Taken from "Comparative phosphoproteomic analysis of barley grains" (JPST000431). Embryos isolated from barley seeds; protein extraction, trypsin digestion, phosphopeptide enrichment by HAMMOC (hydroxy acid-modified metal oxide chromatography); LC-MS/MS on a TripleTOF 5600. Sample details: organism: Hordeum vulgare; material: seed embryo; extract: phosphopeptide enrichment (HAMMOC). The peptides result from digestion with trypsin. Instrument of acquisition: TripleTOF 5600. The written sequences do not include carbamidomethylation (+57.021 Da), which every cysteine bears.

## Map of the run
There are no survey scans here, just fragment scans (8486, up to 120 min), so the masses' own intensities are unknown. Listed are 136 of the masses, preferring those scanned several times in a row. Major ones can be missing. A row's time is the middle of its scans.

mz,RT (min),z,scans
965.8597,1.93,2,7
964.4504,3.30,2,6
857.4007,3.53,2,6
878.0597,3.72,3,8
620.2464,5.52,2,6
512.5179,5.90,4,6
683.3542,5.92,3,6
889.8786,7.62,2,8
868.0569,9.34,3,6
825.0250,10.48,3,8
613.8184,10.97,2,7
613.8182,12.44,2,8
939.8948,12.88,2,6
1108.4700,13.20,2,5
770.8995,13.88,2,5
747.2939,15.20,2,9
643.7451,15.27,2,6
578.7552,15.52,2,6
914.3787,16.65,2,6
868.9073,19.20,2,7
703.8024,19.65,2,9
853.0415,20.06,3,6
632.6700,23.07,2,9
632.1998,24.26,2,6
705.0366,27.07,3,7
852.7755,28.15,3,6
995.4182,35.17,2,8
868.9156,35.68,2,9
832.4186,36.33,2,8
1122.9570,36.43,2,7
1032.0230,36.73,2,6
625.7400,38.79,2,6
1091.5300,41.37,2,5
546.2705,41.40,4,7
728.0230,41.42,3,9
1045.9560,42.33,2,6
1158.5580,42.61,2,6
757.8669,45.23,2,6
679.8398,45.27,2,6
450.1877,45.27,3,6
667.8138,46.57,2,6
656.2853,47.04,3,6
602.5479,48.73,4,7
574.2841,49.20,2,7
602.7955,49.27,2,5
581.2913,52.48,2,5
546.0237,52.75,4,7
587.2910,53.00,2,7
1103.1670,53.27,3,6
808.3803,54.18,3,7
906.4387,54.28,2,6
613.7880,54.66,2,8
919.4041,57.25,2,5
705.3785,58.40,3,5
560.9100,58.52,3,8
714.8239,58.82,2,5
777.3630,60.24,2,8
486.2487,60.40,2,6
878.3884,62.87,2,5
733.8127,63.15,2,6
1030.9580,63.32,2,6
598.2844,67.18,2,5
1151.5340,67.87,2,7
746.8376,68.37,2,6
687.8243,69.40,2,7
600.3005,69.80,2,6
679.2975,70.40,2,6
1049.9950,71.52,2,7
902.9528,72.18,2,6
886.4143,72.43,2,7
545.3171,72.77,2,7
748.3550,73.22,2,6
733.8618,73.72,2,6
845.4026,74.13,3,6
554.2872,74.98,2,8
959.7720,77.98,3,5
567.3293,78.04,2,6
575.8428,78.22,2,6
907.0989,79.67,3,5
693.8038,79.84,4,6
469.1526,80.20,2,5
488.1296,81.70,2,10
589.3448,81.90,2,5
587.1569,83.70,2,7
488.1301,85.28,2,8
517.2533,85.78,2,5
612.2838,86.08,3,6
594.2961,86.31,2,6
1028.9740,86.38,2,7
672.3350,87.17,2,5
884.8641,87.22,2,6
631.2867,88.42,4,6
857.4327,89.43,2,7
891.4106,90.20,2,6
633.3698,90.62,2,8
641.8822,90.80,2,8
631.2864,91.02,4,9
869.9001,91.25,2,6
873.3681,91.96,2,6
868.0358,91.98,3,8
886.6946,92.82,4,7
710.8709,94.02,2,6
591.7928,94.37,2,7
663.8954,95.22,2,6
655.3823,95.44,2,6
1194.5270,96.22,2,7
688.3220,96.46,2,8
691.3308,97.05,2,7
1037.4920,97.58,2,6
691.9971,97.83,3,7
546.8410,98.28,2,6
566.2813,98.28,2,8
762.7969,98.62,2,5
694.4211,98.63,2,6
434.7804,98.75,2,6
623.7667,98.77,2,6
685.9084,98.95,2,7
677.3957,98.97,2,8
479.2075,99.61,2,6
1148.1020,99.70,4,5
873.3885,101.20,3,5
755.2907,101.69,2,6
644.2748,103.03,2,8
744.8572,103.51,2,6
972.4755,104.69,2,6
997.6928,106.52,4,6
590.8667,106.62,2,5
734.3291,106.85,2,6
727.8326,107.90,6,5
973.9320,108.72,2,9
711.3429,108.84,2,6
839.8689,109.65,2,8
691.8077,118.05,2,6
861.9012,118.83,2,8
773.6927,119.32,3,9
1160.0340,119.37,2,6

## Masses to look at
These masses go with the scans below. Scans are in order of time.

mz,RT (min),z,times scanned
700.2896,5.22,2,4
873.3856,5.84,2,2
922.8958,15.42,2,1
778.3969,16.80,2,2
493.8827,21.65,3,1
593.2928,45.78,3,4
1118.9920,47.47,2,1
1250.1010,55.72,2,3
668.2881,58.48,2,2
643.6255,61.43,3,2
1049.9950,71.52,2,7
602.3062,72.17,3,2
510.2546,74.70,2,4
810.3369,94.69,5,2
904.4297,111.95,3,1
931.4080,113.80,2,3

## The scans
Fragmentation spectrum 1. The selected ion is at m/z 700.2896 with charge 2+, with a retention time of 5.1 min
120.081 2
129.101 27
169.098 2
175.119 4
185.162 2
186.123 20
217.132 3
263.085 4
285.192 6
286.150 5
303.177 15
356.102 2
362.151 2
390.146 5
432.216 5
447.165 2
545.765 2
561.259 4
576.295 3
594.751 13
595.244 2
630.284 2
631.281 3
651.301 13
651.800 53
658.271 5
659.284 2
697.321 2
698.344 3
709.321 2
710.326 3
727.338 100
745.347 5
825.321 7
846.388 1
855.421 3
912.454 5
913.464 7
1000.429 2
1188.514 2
Peptide: unassigned

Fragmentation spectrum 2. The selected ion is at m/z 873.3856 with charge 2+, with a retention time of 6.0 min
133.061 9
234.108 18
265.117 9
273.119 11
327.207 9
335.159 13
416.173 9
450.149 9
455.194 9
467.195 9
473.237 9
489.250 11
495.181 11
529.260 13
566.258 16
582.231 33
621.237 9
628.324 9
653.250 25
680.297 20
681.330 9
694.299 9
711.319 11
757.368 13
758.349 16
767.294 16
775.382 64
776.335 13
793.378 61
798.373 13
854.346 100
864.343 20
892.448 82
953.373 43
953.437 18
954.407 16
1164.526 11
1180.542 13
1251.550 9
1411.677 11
Peptide: YTSDVNIVSNASCTTN
Probability correct: 0.99
Other candidates: none close
Peak identities:
133.061: y1
234.108: y2
265.117: b2
273.119: internal SNA
335.159: y3
495.181: y4
653.250: y6
680.297: b6
767.294: y7
776.335: b7-NH3
793.378: b7
854.346: y8
892.448: b8
1180.542: y11

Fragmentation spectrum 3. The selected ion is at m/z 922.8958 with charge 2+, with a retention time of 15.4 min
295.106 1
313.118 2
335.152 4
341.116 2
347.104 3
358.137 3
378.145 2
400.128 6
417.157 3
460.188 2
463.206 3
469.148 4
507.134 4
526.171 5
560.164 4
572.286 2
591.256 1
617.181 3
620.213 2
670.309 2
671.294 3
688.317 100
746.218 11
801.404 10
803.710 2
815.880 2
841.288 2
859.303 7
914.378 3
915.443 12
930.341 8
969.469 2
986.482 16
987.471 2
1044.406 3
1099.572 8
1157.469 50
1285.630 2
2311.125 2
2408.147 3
Peptide: (-17.03)-QQCCGELANIPQQCR
Probability correct: 0.99
Other candidates: none close
Peak identities:
335.152: y2
347.104: internal CGE
400.128: b3
417.157: internal QQC
460.188: internal CGEL
463.206: y3
507.134: internal CCGE
560.164: b4
617.181: b5
671.294: y5-NH3
688.317: y5
746.218: b6
801.404: y6
841.288: b7-H2O
859.303: b7
914.378: precursor-NH3++
915.443: y7
930.341: b8
969.469: y8-NH3
986.482: y8
1099.572: y9
1157.469: b10
1285.630: y11

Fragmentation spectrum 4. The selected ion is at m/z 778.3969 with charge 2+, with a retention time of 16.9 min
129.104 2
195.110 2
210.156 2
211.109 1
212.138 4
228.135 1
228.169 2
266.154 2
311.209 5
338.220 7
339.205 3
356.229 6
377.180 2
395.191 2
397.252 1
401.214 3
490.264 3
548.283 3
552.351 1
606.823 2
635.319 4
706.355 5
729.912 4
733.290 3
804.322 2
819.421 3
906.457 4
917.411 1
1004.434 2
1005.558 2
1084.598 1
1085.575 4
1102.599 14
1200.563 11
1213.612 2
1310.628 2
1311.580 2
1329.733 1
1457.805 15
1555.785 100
Peptide: KVQPVSLASFNS(+79.97)AK
Probability correct: 0.95
Other candidates: none close
Peak identities:
228.169: b2
338.220: b3-H2O
339.205: b3-NH3
356.229: b3
401.214: y4-H3PO4
548.283: y5-H3PO4
552.351: b5
635.319: y6-H3PO4
706.355: y7-H3PO4
733.290: y6
804.322: y7
906.457: y9-H3PO4
917.411: y8
1004.434: y9
1102.599: y11-H3PO4
1200.563: y11
1310.628: y12-H2O
1311.580: y12-NH3
1555.785: precursor

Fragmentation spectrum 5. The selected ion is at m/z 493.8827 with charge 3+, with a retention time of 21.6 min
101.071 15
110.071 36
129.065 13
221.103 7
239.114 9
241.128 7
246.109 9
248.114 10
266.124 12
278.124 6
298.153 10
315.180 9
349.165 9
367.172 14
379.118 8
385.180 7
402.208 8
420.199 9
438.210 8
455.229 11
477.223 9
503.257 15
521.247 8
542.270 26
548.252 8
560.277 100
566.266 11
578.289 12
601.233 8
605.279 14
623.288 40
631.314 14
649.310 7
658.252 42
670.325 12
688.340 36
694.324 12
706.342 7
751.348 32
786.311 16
Peptide: AGHTAGAGAGAGTRASS(+79.97)
Probability correct: 0.85
Other candidates: AGHTAGAGAGAGTRAS(+79.97)S 0.15
The site of the modification is ambiguous.
Peak identities (first sequence):
101.071: a2
110.071: imm(H)
129.065: b2
239.114: b6-H2O++
246.109: y3-H3PO4
248.114: b3-H2O
266.124: b3
349.165: b4-H2O
367.172: b4
402.208: y4-H3PO4
420.199: b5-H2O
438.210: b5
477.223: b6-H2O
503.257: y5-H3PO4
548.252: b7-H2O
560.277: y6-H3PO4
566.266: b7
601.233: y5
605.279: b8-H2O
623.288: b8
631.314: y7-H3PO4
658.252: y6
688.340: y8-H3PO4
694.324: b9
751.348: b10
786.311: y8

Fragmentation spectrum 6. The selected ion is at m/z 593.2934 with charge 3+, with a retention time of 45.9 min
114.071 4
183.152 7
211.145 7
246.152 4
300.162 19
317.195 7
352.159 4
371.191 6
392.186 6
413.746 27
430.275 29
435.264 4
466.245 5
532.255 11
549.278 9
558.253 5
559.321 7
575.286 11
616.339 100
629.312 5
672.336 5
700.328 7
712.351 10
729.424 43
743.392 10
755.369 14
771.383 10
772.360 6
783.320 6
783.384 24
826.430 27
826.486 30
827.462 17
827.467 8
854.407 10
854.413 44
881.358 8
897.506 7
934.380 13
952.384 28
Peptide: T(+79.97)PPRDYAAPLGELAAR
Probability correct: 0.99
Other candidates: none close
Peak identities:
211.145: internal PL
246.152: y2
300.162: y3-NH3
317.195: y3
371.191: internal GELA
392.186: b7-H3PO4++
413.746: y8++
430.275: y4
532.255: internal PRDY
549.278: b5-H3PO4
559.321: y5
616.339: y6
712.351: b6-H3PO4
729.424: y7
783.384: b7-H3PO4
826.486: y8
854.413: b8-H3PO4
881.358: b7
897.506: y9
934.380: b8-H2O
952.384: b8

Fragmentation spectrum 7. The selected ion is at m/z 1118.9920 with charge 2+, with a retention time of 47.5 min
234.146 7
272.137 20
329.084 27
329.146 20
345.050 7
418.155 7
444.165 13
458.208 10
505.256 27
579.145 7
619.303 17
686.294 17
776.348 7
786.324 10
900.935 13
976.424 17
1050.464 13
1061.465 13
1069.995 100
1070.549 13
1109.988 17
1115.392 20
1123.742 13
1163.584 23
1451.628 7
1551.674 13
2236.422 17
Peptide: (+42.01)-SAAGEDIVQHLSSNS(+79.97)NPSSSK
Probability correct: 0.40
Other candidates: (+42.01)-SAAGEDIVQHLSS(+79.97)NSNPSSSK 0.35; (+42.01)-SAAGEDIVQHLS(+79.97)SNSNPSSSK 0.15
The site of the modification is ambiguous.
Peak identities (first sequence):
234.146: y2
329.146: b4
505.256: y5
619.303: y6
686.294: b7
776.348: y14++
976.424: y10-H3PO4
1050.464: b10
1069.995: precursor-H3PO4++
1109.988: precursor-H2O++
1163.584: b11
1551.674: y14

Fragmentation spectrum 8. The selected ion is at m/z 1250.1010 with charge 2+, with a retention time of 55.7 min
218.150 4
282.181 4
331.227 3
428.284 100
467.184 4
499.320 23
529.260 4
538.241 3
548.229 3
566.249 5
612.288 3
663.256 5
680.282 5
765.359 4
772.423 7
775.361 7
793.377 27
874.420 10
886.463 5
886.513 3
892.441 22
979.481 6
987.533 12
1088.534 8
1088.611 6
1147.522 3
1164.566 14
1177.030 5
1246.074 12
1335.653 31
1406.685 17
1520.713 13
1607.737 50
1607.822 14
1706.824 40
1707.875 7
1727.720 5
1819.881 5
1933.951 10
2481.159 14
Relative to scan 2, the neutral mass is about 753.43 Da heavier. Recurring here: that scan's b6, b7 and b8. Shifted by that mass: that scan's y2 to 987.533 (y9 here), y6 to 1406.685 (y13 here), y7 to 1520.713 (y14 here), y11 to 1933.951 (y18 here).
Peptide: YTSDVNIVSNASCTTNCLAPLAK
Probability correct: 0.99
Other candidates: none close
Peak identities:
218.150: y2
282.181: internal LAP
428.284: y4
467.184: b4
499.320: y5
548.229: b5-H2O
566.249: b5
663.256: b6-NH3
680.282: b6
775.361: b7-H2O
793.377: b7
874.420: b8-H2O
892.441: b8
979.481: b9
987.533: y9
1147.522: b11-NH3
1164.566: b11
1335.653: y12
1406.685: y13
1520.713: y14
1607.737: y15
1706.824: y16
1727.720: b16
1819.881: y17
1933.951: y18

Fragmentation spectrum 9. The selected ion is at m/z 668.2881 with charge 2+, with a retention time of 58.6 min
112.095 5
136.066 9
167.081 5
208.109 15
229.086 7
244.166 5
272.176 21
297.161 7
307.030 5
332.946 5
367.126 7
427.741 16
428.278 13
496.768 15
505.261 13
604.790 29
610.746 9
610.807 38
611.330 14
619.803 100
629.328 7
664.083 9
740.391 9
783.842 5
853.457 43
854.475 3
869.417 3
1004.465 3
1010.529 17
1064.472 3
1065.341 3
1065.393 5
Peptide: (+42.01)-ADSS(+79.97)PQAERPR
Probability correct: 0.85
Other candidates: none of these 0.15
Peak identities:
229.086: b2
272.176: y2
428.278: y3
505.261: y9-H3PO4++
611.330: y5-NH3
853.457: y7

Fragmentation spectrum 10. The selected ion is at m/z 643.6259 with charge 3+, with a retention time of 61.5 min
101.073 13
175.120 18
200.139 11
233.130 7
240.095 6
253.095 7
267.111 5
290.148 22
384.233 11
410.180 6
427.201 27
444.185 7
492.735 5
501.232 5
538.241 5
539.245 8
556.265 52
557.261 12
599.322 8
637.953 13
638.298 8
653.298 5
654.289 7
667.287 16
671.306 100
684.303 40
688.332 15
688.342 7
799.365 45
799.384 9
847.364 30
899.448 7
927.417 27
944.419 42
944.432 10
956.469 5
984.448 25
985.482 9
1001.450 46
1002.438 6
Peptide: NLRGDDQQGPYQEHDR via the M+1 peak
Probability correct: 0.90
Other candidates: none close
Peak identities:
175.120: y1
200.139: a2
290.148: y2
384.233: b3
410.180: y3-NH3
427.201: y3
444.185: internal RGDD
492.735: b9++
501.232: y8++
538.241: y4-H2O
539.245: y4-H2O isotope
653.298: b6-H2O
654.289: b6-NH3
667.287: y5-NH3
671.306: b6
684.303: y5
799.365: b7
847.364: y6
927.417: b8
944.419: y7
984.448: b9
1001.450: y8

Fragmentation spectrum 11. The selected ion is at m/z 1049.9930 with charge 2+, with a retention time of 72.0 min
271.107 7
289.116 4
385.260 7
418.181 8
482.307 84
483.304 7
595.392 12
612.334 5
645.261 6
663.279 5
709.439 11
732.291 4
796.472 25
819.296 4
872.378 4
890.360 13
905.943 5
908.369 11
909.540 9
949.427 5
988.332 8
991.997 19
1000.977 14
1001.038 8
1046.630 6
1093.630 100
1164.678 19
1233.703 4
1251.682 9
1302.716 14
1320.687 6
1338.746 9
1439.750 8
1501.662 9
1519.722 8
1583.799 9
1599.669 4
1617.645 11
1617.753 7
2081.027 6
Peptide: NSSFGS(+79.97)TSSAPSLSNLPPIR
Probability correct: 0.50
Other candidates: NSSFGST(+79.97)SSAPSLSNLPPIR 0.40
The site of the modification is ambiguous.
Peak identities (first sequence):
271.107: b3-H2O
289.116: b3
385.260: y3
482.307: y4
595.392: y5
612.334: internal PSLSNL
663.279: b7-H3PO4
709.439: y6
796.472: y7
905.943: y17++
908.369: b10-H3PO4
909.540: y8
988.332: b10-H2O
1093.630: y10
1164.678: y11
1233.703: y12-H2O
1251.682: y12
1338.746: y13
1519.722: b16-H3PO4
1599.669: b16-H2O

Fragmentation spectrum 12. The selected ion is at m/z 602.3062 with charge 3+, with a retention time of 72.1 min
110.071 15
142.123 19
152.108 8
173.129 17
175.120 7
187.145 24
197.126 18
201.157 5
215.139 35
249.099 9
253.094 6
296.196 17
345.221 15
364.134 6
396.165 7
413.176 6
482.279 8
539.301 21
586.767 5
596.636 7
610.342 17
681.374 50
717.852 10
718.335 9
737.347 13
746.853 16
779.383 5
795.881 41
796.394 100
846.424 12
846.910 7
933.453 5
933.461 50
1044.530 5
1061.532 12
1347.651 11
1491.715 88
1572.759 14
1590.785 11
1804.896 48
Peptide: LTVGSGTQQHDAAGHGIR
Probability correct: 0.99
Other candidates: none close
Peak identities:
110.071: imm(H)
175.120: y1
187.145: a2
197.126: b2-H2O
215.139: b2
253.094: internal HD
296.196: b3-H2O
345.221: y3
482.279: y4
539.301: y5
596.636: precursor-NH3+++
610.342: y6
681.374: y7
717.852: y14++
737.347: y15-H2O++
779.383: y8-NH3
795.881: y16++
796.394: y8
846.424: y17++
933.461: y9
1061.532: y10
1347.651: y13
1491.715: y15
1572.759: y16-H2O
1590.785: y16
1804.896: precursor

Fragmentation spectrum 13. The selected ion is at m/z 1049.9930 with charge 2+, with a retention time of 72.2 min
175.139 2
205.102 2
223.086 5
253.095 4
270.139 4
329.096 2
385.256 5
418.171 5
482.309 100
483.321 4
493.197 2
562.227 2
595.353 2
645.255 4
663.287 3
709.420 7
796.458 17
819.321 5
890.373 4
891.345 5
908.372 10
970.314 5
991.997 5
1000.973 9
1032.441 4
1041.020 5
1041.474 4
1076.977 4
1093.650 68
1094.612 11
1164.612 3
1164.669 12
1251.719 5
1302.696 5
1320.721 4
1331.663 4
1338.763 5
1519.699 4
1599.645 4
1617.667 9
Peptide: NSSFGSTS(+79.97)SAPSLSNLPPIR
Probability correct: 0.30
Other candidates: NSSFGS(+79.97)TSSAPSLSNLPPIR 0.20; NSSFGSTSS(+79.97)APSLSNLPPIR 0.20; NSSFGST(+79.97)SSAPSLSNLPPIR 0.10; none of these 0.20
The site of the modification is ambiguous.
Peak identities (first sequence):
385.256: y3
418.171: b4-H2O
482.309: y4
493.197: b5
562.227: b6-H2O
796.458: y7
908.372: b10-H3PO4
1041.474: precursor-NH3++
1093.650: y10
1164.669: y11
1251.719: y12
1320.721: y13-H3PO4
1519.699: b16-H3PO4
1599.645: b16-H2O
1617.667: b16

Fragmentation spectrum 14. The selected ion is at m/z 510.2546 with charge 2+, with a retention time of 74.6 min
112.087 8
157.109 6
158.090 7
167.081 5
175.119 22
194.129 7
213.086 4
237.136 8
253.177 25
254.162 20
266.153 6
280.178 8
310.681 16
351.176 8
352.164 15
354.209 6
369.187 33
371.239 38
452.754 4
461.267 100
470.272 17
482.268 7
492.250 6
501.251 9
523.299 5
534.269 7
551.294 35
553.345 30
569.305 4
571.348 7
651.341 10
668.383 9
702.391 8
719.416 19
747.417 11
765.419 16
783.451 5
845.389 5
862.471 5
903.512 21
Peptide: RPDLS(+79.97)PVR
Probability correct: 0.99
Other candidates: none close
Peak identities:
112.087: imm(R-NH3)
157.109: y1-H2O
158.090: y1-NH3
175.119: y1
213.086: internal PD
237.136: b2-NH3
254.162: b2
351.176: b3-H2O
352.164: b3-NH3
354.209: y3-NH3
369.187: b3
371.239: y3
461.267: precursor-H3PO4++
482.268: b4
501.251: precursor-H2O++
551.294: b5-H3PO4
553.345: y5-H3PO4
747.417: b7-H3PO4
765.419: y7-H3PO4
845.389: b7

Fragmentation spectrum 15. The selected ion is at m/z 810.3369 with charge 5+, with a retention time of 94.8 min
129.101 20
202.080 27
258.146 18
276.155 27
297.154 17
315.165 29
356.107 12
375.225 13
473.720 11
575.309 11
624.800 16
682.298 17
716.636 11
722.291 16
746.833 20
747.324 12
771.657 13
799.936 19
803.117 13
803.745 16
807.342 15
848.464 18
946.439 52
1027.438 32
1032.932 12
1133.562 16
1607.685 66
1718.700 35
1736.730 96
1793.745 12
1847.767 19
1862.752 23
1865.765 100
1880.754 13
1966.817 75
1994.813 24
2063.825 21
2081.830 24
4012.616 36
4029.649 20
Peptide: NSIAGHGHDHDHGQDTGGSNSTEEDEDDAAMREAEVEK
Probability correct: 0.90
Other candidates: none close
Peak identities:
129.101: y1-H2O
202.080: b2
258.146: y2-H2O
276.155: y2
297.154: b3-H2O
315.165: b3
375.225: y3
575.309: y5
624.800: y11++
682.298: y12++
746.833: y13++
1027.438: y18++
1133.562: y10
1607.685: y14
1718.700: b17-H2O
1736.730: b17
1793.745: b18
1847.767: y16-H2O
1862.752: b19-H2O
1865.765: y16
1880.754: b19
1966.817: y17
1994.813: b20
2063.825: b21-H2O
2081.830: b21

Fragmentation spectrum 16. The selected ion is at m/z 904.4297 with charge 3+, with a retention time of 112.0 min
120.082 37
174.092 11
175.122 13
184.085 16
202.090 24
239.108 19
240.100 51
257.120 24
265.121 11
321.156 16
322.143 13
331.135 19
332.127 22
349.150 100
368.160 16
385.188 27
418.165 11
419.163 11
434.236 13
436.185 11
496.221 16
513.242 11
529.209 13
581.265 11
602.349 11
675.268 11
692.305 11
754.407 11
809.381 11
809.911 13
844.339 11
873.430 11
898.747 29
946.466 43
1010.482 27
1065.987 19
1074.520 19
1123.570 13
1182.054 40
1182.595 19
Peptide: NSFSQQQQQQQQQQQHQQWLR
Probability correct: 0.90
Other candidates: none close
Peak identities:
120.082: imm(F)
175.122: y1
321.156: a3
331.135: b3-H2O
332.127: b3-NH3
349.150: b3
418.165: b4-H2O
419.163: b4-NH3
434.236: y6++
436.185: b4
513.242: internal QQQQ
602.349: y4
675.268: b6-NH3
692.305: b6
809.911: y12-NH3++
898.747: precursor-NH3+++
946.466: y14++
1010.482: y15++
1074.520: y16++
1123.570: y8
1182.054: y18++

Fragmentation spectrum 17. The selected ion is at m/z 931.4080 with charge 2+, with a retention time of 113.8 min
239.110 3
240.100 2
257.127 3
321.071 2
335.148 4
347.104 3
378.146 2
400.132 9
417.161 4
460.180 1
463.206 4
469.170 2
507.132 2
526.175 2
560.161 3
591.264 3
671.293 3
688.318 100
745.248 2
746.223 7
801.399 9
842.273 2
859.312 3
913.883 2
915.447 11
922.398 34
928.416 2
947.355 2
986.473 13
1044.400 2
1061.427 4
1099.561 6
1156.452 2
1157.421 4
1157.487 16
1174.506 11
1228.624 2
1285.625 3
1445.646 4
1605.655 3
Relative to scan 3, this peptide measures about 17.02 Da heavier. The peaks in common include that scan's y2, y3, y5, y6, y7, y8, y9 and y11. Moved by the same mass: that scan's b3 to 417.161, b8 to 947.355, b10 to 1174.506.
Peptide: QQCCGELANIPQQCR
Probability correct: 0.99
Other candidates: none close
Peak identities:
239.110: b2-H2O
240.100: b2-NH3
257.127: b2
335.148: y2
400.132: b3-NH3
417.161: b3
463.206: y3
507.132: internal CCGE
560.161: b4-NH3
591.264: y4
671.293: y5-NH3
688.318: y5
745.248: b6-H2O
746.223: b6-NH3
801.399: y6
859.312: b7-NH3
915.447: y7
922.398: precursor-H2O++
947.355: b8
986.473: y8
1044.400: b9-NH3
1061.427: b9
1099.561: y9
1157.487: b10-NH3
1174.506: b10
1228.624: y10
1285.625: y11
1445.646: y12

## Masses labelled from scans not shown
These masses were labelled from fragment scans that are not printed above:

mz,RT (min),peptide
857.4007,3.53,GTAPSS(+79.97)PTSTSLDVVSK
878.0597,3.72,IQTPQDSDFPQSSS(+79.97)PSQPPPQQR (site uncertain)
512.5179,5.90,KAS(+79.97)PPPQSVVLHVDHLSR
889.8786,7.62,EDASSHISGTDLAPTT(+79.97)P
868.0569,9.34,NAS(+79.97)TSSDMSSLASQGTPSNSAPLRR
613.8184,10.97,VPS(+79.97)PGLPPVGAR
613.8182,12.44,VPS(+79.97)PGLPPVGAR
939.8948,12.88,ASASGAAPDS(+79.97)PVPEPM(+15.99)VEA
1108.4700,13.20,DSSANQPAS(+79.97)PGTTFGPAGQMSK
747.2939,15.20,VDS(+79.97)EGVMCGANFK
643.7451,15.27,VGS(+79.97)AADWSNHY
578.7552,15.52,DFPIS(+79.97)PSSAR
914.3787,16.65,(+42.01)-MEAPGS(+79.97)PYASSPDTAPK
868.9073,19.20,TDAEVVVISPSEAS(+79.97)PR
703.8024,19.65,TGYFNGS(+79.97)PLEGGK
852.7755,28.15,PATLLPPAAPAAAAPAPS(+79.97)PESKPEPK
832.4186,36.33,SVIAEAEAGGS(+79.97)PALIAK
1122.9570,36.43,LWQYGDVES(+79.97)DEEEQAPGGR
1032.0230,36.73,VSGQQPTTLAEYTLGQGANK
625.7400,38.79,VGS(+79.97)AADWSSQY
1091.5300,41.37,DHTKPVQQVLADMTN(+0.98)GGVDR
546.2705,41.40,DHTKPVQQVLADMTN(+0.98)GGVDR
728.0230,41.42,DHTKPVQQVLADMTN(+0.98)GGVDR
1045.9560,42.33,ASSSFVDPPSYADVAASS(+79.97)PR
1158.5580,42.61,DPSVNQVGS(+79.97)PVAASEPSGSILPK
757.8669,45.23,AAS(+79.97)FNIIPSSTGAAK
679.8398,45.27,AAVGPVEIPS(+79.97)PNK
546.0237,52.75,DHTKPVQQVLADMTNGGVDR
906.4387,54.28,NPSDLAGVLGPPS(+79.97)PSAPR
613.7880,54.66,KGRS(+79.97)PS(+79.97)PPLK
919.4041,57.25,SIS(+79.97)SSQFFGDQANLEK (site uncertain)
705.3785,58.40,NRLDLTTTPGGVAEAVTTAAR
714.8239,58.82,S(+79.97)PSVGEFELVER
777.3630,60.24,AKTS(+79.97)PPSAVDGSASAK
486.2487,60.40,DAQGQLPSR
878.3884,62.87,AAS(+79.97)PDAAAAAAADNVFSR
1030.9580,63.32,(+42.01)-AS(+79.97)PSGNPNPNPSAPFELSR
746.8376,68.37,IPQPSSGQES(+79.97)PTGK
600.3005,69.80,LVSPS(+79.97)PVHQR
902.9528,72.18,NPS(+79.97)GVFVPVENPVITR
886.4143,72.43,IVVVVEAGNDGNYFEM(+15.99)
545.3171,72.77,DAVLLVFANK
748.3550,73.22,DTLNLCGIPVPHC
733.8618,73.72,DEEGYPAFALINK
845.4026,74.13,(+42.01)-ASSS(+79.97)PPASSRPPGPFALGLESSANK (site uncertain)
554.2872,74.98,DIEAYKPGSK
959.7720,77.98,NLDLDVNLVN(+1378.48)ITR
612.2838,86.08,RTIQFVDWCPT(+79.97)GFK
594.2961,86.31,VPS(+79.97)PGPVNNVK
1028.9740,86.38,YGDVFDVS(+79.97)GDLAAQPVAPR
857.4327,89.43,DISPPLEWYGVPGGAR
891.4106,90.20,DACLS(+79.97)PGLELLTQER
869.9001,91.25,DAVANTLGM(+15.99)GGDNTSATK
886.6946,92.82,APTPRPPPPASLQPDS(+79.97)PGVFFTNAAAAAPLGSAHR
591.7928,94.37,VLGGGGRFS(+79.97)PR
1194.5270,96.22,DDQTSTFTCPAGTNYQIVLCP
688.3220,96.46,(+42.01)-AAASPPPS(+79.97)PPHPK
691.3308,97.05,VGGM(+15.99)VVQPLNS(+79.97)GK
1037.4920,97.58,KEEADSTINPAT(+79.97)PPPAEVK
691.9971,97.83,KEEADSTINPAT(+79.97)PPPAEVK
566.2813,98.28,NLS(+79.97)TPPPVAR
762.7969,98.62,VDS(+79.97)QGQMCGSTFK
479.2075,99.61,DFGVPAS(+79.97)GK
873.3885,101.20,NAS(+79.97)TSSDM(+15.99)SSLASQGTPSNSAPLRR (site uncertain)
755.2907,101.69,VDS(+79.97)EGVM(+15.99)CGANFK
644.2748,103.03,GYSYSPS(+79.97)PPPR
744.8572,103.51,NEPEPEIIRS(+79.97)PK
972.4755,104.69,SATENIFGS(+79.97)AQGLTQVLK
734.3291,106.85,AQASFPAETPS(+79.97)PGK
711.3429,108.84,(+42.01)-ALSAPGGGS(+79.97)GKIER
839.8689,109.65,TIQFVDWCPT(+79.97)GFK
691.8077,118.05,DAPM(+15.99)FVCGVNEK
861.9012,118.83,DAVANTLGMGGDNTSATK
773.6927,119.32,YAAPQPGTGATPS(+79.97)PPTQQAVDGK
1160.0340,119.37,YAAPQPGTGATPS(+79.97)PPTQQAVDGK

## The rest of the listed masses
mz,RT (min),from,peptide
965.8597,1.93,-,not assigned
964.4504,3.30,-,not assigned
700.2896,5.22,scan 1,not assigned
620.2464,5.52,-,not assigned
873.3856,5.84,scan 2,YTSDVNIVSNASCTTN
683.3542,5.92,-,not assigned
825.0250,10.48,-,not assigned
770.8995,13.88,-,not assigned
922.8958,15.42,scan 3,(-17.03)-QQCCGELANIPQQCR
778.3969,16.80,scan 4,KVQPVSLASFNS(+79.97)AK
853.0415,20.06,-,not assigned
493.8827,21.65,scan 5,AGHTAGAGAGAGTRASS(+79.97) (site uncertain)
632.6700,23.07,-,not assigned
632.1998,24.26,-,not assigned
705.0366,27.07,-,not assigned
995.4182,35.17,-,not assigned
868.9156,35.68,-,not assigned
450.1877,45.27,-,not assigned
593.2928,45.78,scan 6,T(+79.97)PPRDYAAPLGELAAR
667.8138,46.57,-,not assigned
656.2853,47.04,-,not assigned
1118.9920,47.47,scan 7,(+42.01)-SAAGEDIVQHLSSNS(+79.97)NPSSSK (site uncertain)
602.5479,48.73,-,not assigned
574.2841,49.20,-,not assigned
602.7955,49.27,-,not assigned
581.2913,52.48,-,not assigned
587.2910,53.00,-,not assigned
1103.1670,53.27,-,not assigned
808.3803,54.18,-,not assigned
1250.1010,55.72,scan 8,YTSDVNIVSNASCTTNCLAPLAK
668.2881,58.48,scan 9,(+42.01)-ADSS(+79.97)PQAERPR
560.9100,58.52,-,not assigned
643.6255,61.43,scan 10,NLRGDDQQGPYQEHDR via the M+1 peak
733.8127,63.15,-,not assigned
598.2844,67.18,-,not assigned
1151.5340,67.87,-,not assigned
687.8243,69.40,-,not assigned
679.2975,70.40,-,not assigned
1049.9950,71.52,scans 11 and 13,NSSFGS(+79.97)TSSAPSLSNLPPIR (site uncertain)
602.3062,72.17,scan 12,LTVGSGTQQHDAAGHGIR
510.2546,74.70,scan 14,RPDLS(+79.97)PVR
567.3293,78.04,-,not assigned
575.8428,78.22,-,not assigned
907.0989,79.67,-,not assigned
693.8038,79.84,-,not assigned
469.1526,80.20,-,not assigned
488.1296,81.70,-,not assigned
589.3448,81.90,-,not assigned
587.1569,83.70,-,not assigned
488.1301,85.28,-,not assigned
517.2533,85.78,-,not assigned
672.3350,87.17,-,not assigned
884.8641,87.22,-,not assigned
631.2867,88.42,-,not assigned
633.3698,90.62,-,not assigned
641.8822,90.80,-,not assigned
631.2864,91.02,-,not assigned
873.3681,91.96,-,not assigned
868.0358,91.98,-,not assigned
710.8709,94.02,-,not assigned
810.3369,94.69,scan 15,NSIAGHGHDHDHGQDTGGSNSTEEDEDDAAMREAEVEK
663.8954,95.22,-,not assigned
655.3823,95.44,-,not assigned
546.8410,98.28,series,"probably an ethoxylated polymer, one of a series with steps of C2H4O"
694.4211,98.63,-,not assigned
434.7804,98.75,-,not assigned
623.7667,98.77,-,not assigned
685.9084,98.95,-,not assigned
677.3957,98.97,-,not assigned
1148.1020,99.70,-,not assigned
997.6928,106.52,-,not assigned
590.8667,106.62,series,"probably an ethoxylated polymer, one of a series with steps of C2H4O"
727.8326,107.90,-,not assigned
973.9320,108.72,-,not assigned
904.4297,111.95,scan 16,NSFSQQQQQQQQQQQHQQWLR
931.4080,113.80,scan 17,QQCCGELANIPQQCR